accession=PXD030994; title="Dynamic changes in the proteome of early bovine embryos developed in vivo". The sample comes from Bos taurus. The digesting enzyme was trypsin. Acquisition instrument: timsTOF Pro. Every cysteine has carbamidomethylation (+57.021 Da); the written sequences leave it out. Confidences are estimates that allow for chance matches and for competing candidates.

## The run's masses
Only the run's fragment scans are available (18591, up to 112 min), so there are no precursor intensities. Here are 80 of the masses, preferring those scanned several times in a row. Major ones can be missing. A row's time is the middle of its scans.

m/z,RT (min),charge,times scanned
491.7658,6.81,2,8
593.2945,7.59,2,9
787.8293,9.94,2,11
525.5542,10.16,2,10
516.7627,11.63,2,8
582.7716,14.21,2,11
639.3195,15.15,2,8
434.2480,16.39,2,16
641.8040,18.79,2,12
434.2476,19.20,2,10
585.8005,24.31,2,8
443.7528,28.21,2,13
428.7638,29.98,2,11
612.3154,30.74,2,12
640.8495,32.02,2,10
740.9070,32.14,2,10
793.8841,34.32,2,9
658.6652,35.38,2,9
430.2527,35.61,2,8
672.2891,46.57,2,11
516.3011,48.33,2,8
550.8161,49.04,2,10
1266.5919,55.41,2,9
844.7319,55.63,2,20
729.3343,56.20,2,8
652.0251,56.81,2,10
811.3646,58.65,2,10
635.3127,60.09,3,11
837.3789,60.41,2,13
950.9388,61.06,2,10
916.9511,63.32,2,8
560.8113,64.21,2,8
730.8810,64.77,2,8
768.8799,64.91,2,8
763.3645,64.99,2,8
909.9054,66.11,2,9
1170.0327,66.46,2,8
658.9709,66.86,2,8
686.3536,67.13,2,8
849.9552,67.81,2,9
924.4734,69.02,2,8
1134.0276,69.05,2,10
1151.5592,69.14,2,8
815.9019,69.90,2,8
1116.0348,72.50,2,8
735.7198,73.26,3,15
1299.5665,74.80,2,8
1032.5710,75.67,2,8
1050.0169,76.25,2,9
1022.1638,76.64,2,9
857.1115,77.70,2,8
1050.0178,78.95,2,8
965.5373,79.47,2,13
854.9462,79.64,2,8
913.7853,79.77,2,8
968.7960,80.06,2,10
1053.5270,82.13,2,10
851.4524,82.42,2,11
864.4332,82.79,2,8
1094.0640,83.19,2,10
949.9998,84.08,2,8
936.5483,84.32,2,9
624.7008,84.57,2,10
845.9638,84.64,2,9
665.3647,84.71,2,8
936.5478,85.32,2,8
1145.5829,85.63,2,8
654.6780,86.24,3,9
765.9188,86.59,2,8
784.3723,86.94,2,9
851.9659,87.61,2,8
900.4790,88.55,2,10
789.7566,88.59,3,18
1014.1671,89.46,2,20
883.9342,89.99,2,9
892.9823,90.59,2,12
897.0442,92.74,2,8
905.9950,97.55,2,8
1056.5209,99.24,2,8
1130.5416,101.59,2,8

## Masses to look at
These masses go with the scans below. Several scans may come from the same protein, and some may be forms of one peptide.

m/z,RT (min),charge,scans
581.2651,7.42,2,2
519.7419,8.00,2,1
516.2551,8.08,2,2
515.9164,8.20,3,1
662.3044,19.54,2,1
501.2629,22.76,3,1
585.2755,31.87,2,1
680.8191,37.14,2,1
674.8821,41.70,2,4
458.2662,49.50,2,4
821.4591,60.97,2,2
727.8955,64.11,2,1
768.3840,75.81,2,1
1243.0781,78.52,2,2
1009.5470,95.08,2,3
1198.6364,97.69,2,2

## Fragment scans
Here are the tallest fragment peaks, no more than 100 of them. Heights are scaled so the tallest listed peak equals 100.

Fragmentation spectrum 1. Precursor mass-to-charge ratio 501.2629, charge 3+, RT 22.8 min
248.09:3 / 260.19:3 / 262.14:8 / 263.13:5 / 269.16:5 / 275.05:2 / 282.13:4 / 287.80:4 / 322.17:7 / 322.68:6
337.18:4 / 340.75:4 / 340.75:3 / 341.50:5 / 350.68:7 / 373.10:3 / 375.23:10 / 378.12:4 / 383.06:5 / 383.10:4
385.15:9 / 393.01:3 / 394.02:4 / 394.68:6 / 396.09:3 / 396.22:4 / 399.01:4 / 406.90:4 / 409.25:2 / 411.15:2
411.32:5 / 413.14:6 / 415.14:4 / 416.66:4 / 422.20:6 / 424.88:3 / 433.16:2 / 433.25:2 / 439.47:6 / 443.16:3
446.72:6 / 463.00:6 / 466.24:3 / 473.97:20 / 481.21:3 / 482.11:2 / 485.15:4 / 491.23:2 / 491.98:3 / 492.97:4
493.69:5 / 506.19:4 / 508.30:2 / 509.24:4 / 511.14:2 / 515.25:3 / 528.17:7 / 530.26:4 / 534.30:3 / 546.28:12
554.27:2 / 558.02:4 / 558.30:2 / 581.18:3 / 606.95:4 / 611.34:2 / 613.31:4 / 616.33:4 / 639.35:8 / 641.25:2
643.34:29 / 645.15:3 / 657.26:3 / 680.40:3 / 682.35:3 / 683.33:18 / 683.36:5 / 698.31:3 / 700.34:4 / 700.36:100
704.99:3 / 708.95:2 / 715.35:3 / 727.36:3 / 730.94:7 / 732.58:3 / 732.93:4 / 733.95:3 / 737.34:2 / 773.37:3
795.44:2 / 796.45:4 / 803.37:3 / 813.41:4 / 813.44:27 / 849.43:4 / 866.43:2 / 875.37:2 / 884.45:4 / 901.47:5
Top hit: unidentified

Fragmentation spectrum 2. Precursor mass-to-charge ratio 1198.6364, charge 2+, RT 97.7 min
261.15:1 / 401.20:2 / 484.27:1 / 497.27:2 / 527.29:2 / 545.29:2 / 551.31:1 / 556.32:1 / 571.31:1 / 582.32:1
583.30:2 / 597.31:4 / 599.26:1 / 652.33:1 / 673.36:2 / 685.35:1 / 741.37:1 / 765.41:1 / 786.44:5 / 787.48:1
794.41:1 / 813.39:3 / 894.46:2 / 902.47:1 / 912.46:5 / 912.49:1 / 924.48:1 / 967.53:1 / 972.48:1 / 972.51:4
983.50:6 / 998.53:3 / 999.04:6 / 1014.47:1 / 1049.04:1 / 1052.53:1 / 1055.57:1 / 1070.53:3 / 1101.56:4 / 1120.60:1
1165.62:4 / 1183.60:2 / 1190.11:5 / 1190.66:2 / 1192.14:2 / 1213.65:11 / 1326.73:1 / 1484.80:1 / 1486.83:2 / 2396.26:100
Top hit: ASELPVSEVASILQADLQNGLNK, probability 99%
Assigned peaks:
precursor 2396.26
y11 1213.65
y19(2+) isotope 999.04
b10 983.50
b9 912.46
y7 786.44
precursor-17(2+) 1190.11
y9 972.51
y19(2+) 998.53
b8 813.39
b11 1070.53
int. PVSEVA 583.30
y6 673.36
b4 401.20
b9-18 894.46
y2 261.15
y12 1326.73
y14 1484.80
b11-18 1052.53

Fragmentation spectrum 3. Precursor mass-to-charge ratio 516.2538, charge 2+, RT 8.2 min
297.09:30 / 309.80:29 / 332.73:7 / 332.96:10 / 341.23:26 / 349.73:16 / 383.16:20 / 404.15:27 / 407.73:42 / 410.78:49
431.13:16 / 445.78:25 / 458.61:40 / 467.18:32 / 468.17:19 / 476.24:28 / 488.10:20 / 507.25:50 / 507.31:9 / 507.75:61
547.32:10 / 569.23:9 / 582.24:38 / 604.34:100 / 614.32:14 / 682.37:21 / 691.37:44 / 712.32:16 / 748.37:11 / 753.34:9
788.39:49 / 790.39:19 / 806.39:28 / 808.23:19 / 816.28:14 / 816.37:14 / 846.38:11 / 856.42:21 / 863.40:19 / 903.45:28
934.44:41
Top hit: QPDSGVSSVR, probability 99%
Assigned peaks:
y6 604.34
precursor-17(2+) 507.75
precursor-18(2+) 507.25
y8-18 788.39
y7 691.37
b5-18 467.18
y8 806.39
y9 903.45
b5-17 468.17
y5 547.32

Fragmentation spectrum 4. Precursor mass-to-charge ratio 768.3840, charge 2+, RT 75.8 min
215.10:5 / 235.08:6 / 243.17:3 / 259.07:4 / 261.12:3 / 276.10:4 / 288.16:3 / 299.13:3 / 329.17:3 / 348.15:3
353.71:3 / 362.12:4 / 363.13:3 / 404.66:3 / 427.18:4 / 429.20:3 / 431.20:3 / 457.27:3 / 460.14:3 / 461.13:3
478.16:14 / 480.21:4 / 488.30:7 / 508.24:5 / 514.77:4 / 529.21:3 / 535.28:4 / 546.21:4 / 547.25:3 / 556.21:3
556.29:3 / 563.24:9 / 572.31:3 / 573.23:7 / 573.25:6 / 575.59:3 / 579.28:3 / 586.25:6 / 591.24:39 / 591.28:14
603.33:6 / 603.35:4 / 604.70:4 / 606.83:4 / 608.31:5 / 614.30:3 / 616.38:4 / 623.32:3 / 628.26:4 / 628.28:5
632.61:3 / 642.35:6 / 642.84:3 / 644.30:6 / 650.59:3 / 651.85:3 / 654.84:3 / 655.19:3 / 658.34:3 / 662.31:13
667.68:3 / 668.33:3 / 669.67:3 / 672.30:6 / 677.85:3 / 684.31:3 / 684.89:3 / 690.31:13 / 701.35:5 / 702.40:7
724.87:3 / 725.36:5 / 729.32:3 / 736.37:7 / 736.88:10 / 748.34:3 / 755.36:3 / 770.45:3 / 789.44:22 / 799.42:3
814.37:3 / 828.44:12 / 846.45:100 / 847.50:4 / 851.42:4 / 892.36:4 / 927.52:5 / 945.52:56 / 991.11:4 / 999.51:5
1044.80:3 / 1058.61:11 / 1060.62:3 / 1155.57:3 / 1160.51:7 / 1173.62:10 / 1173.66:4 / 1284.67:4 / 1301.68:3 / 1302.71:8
Top hit: SM(+15.99)QDLVGSVDDLLK, probability 99%
Assigned peaks:
y8 846.45
y9 945.52
b5 591.24
y7 789.44
b4 478.16
a6 662.31
b6 690.31
y8-18 828.44
y10 1058.61
y11 1173.62
a5 563.24
b5-18 573.23
y4 488.30
y6 702.40
y12-18(2+) 642.35
y5 603.33
b2 235.08
b6-18 672.30
y9-18 927.52
int. VD 215.10
int. M(+15.99)Q 276.10
y12-17 1284.67
b4-18 460.14
y12 1301.68
y13(2+) 724.87
b3-64 299.13
y2-17 243.17
y12-17(2+) 642.84
b3 363.13
b7-18 729.32
b4-17 461.13

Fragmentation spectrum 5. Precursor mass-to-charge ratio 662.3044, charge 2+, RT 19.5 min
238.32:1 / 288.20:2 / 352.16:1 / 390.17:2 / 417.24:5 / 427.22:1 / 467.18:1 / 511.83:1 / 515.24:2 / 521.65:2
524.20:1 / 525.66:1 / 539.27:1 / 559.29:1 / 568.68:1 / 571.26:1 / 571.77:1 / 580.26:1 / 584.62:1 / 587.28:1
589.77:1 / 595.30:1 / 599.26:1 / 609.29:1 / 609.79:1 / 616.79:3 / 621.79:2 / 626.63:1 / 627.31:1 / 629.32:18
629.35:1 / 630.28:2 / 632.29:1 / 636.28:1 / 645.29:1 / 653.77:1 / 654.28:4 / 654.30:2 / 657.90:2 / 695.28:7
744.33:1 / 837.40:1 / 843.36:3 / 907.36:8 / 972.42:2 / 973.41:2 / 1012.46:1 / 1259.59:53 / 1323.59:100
Top hit: FM(+15.99)ERDPDELR, probability 99%
Assigned peaks:
precursor 1323.59
y5 629.32
b7 907.36
b5 695.28
y3 417.24
b7-64 843.36
y8(2+) 515.24
y2 288.20
y8-17 1012.46
b4 580.26

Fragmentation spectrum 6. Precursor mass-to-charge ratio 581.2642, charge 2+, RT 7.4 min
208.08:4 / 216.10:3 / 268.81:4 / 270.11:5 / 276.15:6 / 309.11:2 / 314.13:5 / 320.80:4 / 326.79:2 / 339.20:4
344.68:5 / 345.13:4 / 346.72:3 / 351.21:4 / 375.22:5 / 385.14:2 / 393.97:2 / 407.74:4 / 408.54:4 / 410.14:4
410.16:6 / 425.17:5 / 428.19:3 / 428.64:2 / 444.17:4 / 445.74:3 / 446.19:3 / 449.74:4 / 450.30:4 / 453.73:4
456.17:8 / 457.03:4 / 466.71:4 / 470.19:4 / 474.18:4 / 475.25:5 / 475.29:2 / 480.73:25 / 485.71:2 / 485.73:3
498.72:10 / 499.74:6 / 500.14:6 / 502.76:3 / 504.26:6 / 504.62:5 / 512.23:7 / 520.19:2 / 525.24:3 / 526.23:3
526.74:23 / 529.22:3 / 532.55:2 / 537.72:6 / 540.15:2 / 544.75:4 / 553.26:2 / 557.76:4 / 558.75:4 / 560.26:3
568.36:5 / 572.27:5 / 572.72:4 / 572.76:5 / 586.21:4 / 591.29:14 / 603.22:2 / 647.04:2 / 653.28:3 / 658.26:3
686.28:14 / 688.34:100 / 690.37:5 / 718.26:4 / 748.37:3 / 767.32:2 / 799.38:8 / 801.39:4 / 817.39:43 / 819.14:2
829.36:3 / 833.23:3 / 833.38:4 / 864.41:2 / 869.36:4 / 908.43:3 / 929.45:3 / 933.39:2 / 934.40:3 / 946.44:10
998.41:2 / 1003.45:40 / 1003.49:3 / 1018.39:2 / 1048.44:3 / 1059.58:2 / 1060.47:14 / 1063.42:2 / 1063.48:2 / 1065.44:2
Top hit: TGGEEPSEVEK, probability 99%
Assigned peaks:
y6 688.34
y7 817.39
y9 1003.45
y10 1060.47
y5 591.29
y8 946.44
b5-18 456.17
y7-18 799.38
y4 504.26
y2 276.15
precursor-18(2+) 572.27
precursor-17(2+) 572.76
y3 375.22
int. EPS 314.13
y6(2+) 344.68
b4 345.13
b5 474.18
b3 216.10
a5 446.19
b7 658.26

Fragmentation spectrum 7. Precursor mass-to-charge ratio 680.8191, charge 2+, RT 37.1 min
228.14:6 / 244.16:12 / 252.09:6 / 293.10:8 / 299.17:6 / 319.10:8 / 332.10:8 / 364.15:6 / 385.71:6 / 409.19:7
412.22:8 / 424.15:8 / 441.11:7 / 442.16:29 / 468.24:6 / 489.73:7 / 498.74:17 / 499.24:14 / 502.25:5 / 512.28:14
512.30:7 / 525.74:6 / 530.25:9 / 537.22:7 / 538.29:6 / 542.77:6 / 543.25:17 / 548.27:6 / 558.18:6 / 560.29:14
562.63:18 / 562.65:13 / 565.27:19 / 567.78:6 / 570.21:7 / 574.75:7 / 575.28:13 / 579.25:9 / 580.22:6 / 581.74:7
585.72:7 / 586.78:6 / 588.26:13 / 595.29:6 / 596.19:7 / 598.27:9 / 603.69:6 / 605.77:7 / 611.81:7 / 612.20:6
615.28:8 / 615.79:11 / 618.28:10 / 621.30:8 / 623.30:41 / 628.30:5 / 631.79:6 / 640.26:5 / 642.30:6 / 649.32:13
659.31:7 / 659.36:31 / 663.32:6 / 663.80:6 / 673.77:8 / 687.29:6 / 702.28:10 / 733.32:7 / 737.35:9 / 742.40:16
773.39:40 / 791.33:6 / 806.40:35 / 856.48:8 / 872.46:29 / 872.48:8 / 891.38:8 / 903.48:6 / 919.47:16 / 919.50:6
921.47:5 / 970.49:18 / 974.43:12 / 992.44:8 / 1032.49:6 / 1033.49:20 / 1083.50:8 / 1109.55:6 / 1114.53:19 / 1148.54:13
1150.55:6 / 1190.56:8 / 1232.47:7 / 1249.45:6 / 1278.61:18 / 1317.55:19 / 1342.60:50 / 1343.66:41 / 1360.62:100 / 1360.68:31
Top hit: DPNDLM(+15.99)FTVHR, probability 99%
Assigned peaks:
precursor 1360.62
y10(2+) 623.30
y6 806.40
y5 659.36
b4 442.16
y6-64 742.40
y7 919.47
y9 1148.54
b6 702.28
b4-18 424.15
b5-18 537.22
y4 512.30

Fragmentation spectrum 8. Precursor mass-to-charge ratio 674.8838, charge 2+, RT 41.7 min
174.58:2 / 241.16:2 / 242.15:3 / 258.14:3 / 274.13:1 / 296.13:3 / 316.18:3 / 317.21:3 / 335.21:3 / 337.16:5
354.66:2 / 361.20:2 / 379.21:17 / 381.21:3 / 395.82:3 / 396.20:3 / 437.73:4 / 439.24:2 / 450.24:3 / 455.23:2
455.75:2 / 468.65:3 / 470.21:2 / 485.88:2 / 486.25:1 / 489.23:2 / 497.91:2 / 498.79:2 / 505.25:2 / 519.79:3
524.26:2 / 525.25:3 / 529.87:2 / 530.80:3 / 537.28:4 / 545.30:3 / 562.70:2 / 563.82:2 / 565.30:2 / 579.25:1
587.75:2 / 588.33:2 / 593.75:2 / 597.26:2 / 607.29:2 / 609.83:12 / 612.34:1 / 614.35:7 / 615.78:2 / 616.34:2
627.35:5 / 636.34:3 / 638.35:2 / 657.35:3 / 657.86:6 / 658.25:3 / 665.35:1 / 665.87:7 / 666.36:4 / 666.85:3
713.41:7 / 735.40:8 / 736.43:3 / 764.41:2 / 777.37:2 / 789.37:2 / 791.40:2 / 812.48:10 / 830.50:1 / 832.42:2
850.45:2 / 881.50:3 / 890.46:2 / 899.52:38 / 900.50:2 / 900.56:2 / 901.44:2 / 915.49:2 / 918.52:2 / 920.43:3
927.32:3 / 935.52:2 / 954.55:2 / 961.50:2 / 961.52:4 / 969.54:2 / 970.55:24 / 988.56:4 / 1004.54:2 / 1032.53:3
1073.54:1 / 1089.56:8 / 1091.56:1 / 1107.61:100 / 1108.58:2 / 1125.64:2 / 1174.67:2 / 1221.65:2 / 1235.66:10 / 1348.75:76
Top hit: IQHASVVD(-18.01)SLGLK, probability 80% / IQHASVVDS(-18.01)LGLK, probability 10%
Positional isomers that this scan does not fully resolve.
Assigned peaks, taking the likeliest candidate:
y11 1107.61
precursor 1348.75
y9 899.52
y10 970.55
b3 379.21
y12-17(2+) 609.83
y8 812.48
y12 1235.66
b11 1089.56
b7 735.40
y7 713.41
y6 614.35
precursor-18(2+) 665.87
int. QHA 337.16
precursor-17(2+) 666.36
b5 537.28
int. ASV 258.14
b4 450.24
y9-18 881.50
b6 636.34
b2 242.15
y3 317.21
int. HAS 296.13
y11-18(2+) 545.30
b10 1032.53
b3-18 361.20
b8 832.42
a10 1004.54
b9-18 901.44

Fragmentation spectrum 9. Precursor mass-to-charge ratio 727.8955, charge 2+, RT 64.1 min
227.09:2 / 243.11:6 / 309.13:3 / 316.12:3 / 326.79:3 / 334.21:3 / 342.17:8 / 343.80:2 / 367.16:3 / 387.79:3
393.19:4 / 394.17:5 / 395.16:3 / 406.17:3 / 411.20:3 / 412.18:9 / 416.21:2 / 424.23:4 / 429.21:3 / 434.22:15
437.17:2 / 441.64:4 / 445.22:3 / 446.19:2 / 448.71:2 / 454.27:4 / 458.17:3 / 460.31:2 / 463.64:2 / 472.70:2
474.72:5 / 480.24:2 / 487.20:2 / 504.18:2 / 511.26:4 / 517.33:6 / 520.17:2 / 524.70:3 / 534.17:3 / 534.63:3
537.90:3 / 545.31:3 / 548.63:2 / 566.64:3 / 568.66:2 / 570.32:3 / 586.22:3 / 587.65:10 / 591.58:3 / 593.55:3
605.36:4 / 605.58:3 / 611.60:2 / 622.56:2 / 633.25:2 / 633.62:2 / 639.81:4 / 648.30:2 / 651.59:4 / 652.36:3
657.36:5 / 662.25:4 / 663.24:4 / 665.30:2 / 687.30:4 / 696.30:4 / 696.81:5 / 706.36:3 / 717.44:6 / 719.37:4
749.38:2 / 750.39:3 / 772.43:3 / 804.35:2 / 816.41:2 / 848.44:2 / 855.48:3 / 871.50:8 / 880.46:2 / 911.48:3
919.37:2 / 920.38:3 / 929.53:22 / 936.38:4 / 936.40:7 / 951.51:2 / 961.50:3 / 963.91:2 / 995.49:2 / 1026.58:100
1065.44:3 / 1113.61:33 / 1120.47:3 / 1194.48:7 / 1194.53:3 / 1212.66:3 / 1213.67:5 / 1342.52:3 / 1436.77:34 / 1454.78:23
Top hit: QNVSPPDLSGLSLK, probability 99%
Assigned peaks:
y10 1026.58
y11 1113.61
precursor 1454.78
y9 929.53
b4-17 412.18
b3 342.17
y5 517.33
y7 717.44
b2 243.11
y12 isotope 1213.67
precursor-17(2+) 719.37
y12 1212.66
b4-18 411.20
b4 429.21
y4 460.31
b10 995.49

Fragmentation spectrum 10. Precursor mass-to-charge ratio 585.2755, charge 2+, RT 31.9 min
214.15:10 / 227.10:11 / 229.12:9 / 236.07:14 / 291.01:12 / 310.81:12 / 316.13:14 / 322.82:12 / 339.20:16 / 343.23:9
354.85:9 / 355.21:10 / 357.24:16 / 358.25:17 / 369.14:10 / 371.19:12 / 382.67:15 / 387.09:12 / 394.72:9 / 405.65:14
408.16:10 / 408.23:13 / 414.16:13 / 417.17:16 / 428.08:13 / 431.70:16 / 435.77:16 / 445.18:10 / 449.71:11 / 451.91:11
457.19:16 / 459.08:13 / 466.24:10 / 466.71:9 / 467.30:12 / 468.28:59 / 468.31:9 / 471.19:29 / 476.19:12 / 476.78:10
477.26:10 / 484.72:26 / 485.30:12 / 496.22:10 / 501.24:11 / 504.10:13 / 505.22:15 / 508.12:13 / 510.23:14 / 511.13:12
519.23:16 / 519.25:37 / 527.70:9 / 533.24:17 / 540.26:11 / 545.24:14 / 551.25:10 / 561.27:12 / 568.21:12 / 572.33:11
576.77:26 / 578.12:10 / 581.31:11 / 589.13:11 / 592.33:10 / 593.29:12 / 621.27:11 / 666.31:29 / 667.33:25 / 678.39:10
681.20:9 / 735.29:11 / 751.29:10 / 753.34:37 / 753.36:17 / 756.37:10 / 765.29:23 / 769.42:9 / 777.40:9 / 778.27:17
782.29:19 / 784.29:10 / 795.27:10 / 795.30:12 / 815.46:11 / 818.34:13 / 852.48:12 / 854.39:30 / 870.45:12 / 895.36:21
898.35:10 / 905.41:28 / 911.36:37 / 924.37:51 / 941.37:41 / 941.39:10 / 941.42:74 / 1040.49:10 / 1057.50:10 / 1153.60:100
Top hit: DLSTSFQESR, probability 90%
Assigned peaks:
y8 941.42
y4 519.25
y7 854.39
y5 666.31
precursor-17(2+) 576.77
y6 753.36
y4-18 501.24
b2 229.12

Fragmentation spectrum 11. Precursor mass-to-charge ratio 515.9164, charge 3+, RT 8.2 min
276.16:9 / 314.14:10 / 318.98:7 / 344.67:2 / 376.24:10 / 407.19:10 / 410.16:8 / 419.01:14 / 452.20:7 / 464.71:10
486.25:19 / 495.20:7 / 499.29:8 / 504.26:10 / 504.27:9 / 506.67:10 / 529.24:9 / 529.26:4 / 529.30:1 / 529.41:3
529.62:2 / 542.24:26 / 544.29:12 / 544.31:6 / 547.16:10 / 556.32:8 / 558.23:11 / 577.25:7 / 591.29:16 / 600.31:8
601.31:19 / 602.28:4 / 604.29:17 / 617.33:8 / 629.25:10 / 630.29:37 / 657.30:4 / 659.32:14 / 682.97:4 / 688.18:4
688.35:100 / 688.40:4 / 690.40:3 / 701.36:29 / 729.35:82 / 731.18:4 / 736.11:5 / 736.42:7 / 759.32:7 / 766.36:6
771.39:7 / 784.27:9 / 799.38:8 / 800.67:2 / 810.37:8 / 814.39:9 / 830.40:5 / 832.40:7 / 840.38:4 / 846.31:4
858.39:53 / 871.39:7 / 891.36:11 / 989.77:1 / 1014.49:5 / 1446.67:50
Relative to scan 6, the neutral mass is about 384.21 Da heavier. The peaks in common include that scan's y2, y5 and y6. Shifted by that mass: scan 6's b3 to 600.31 (b6 here), b4 to 729.35 (b7 here), b5 to 858.39 (b8 here).
Top hit: VERTGGEEPSEVEK, probability 99%
Assigned peaks:
y6 688.35
b7 729.35
b8 858.39
y13 1446.67
a7 701.36
int. PSEVE 542.24
y4-18 486.25
y5 591.29
y12(2+) 659.32
int. EPS 314.14
y8-18(2+) 464.71
y2 276.16
y4 504.27
b6 600.31
y7-18 799.38
b11-18(2+) 577.25
a8 830.40
b8-18 840.38

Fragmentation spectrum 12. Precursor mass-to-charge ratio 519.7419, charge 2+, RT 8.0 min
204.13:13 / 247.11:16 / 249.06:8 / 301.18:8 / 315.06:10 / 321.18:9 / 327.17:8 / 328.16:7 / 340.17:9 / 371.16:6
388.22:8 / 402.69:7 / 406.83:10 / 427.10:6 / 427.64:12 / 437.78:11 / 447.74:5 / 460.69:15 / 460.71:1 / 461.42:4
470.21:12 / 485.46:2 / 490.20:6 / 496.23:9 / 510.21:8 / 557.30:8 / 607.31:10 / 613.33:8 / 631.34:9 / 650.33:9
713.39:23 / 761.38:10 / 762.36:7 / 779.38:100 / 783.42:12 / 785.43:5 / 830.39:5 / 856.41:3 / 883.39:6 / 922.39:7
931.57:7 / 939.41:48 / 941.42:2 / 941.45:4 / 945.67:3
Top hit: VCEESLSSK, probability 70%
Assigned peaks:
y7 779.38
y8 939.41
y8(2+) 470.21
y3 321.18
y6 650.33
y8-17 922.39

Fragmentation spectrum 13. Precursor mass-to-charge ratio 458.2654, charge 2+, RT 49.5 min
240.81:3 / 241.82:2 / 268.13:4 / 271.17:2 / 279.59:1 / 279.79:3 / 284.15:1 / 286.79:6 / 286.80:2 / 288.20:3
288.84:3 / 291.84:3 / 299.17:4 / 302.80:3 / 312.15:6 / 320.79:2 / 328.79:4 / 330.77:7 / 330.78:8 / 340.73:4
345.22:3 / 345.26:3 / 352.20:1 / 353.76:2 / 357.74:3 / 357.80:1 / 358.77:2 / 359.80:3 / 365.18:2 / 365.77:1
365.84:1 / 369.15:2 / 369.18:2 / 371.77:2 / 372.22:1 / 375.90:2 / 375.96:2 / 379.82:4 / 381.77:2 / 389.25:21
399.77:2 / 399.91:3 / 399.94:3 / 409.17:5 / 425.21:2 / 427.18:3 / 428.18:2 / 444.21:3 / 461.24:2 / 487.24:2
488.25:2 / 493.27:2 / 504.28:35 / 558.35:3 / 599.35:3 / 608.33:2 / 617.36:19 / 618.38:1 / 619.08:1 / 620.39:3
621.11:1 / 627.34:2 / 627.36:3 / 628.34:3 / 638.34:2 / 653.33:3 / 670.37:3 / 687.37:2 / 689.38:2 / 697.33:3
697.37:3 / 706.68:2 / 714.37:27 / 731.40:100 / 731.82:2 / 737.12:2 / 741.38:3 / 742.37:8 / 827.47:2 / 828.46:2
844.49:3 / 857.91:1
Top hit: ALNLDTLR, probability 99%
Assigned peaks:
y6 731.40
y4 504.28
y6-17 714.37
y3 389.25
y5 617.36
b3 299.17
int. NLDT 444.21
y2 288.20
y5-18 599.35
y7 844.49
a3 271.17
y7-17 827.47
y3-17 372.22

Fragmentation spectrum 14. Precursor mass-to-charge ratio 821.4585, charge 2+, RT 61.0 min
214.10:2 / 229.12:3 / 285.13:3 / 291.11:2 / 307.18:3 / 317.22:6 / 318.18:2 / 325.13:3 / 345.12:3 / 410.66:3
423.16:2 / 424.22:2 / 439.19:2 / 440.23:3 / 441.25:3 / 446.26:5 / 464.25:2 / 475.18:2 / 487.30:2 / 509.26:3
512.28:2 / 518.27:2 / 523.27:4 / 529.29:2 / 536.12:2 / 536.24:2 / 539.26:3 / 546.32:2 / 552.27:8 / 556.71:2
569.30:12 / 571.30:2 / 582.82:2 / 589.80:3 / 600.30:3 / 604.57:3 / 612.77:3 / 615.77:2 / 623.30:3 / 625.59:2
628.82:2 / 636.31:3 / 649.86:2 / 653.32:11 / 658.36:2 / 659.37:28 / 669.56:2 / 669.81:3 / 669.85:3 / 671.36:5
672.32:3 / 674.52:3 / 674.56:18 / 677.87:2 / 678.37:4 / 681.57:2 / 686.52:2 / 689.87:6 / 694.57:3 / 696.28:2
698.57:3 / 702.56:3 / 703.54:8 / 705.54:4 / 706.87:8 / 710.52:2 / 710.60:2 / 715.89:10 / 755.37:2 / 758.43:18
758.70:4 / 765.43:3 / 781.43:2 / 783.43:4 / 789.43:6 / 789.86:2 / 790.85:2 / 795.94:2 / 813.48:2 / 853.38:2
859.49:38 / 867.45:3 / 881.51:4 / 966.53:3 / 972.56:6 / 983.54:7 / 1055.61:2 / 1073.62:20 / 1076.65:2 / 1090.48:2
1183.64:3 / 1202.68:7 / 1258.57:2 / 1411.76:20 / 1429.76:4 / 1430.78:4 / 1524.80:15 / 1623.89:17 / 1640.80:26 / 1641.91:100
Top hit: VLGGNQTLTVNVEGIK, probability 99%
Assigned peaks:
precursor 1641.91
y8 859.49
y6 659.37
y14-18 1411.76
y10 1073.62
y7 758.43
b6 569.30
b7-17 653.32
b6-17 552.27
y14-17(2+) 706.87
b10 983.54
y9 972.56
y3 317.22
y4 446.26
y13-17(2+) 678.37
y14 isotope 1430.78
b8 783.43
y14 1429.76
b5 441.25
b8-18 765.43
b10-17 966.53
b9-17 867.45
y10-18 1055.61
b5-17 424.22
y12(2+) 658.36
y13-18(2+) 677.87
y12-17(2+) 649.86

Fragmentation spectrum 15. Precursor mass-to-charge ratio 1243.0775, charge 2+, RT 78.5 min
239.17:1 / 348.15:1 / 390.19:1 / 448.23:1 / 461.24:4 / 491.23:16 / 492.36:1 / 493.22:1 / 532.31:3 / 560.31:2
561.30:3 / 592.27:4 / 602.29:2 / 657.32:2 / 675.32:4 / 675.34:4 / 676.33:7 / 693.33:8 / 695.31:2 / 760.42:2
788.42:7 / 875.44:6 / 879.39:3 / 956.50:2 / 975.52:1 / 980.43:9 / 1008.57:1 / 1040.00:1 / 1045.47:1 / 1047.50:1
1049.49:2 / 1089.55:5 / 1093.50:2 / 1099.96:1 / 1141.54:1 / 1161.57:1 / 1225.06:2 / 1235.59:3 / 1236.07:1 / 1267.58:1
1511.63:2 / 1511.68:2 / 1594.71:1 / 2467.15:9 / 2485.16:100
Top hit: LFEAVDLSVDESSLTGETTPCSK, probability 99%
Assigned peaks:
precursor 2485.16
y4 491.23
y9 980.43
y6 693.33
b7 788.42
b8 875.44
b10 1089.55
b6 675.34
b4 461.24
y5 592.27
y6-18 675.32
a5 532.31
y8 879.39
b9-18 956.50
b6-18 657.32
b5 560.31
y14 1511.63
a7 760.42
y12 1267.58
int. FEA 348.15

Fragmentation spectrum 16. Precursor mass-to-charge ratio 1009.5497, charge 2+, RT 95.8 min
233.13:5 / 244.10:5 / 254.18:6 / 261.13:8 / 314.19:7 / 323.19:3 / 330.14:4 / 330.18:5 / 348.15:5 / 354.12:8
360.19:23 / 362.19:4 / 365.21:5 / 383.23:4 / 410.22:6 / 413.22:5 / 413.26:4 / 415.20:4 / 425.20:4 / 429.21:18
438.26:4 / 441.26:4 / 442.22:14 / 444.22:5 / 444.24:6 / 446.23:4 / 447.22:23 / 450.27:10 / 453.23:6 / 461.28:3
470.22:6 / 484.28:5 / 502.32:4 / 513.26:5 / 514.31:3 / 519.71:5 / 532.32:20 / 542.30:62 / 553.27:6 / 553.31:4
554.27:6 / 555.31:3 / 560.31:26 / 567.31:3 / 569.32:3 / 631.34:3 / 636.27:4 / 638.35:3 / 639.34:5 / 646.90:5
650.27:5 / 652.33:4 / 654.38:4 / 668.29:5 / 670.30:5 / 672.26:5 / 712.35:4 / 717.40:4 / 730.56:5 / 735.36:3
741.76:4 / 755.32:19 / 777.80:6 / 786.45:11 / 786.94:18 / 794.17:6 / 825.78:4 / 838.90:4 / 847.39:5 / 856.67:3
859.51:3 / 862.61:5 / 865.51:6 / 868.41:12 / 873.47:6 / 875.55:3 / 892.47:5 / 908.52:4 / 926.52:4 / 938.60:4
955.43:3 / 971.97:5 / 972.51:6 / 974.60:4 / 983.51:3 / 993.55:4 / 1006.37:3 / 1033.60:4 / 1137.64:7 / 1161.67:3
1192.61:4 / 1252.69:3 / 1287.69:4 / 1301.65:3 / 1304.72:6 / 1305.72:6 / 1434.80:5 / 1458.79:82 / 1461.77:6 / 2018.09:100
Top hit: M(+15.99)IVSLPGPILLLSDGSSFR, probability 99%
Assigned peaks:
precursor 2018.09
y14 1458.79
b5-18 542.30
b5 560.31
b4 447.22
b3 360.19
a5 532.32
y7 755.32
b4-18 429.21
y8 868.41
y15(2+) 786.45
b2 261.13
y12 isotope 1305.72
y12 1304.72
y5 553.27
a2 233.13
b6-18 639.34
y6 668.29
y12-17 1287.69

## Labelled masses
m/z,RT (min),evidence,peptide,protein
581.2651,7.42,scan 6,TGGEEPSEVEK,PALM3
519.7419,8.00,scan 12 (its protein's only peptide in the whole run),VCEESLSSK (uncertain),"SLBP2, if the peptide is right (rests on one peptide)"
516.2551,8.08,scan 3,QPDSGVSSVR,RPN1
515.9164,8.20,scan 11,VERTGGEEPSEVEK,PALM3
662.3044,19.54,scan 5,FM(+15.99)ERDPDELR,UCHL3
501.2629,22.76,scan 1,unknown,-
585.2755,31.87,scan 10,DLSTSFQESR,PAMR1
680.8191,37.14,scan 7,DPNDLM(+15.99)FTVHR,CDH3
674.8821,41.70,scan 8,IQHASVVD(-18.01)SLGLK (site uncertain),ZP2
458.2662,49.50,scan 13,ALNLDTLR,ZP2
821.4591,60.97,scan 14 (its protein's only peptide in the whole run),VLGGNQTLTVNVEGIK,NUP54 (rests on one peptide)
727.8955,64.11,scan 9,QNVSPPDLSGLSLK,MAEL
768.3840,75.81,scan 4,SM(+15.99)QDLVGSVDDLLK,ADGRE5
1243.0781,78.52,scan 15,LFEAVDLSVDESSLTGETTPCSK,ATP2C1
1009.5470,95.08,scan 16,M(+15.99)IVSLPGPILLLSDGSSFR,ZP2
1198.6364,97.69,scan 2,ASELPVSEVASILQADLQNGLNK,ATP2C1

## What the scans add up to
- Scans 2 and 15: 2 peptides of Calcium-transporting ATPase type 2C member 1 (ATP2C1, P57709). These scans cover residues 60-82 and 209-231 of its 953 residues.
- Scans 6 and 11: 2 peptides of Paralemmin 3 (PALM3, A0A3Q1LZW1). These scans cover residues 587-600 of its 762 residues.
- Scans 8, 13 and 16: 3 peptides of Zona pellucida sperm-binding protein 2 (ZP2, Q9BH10). These scans cover residues 68-80, 385-392 and 647-665 of its 713 residues.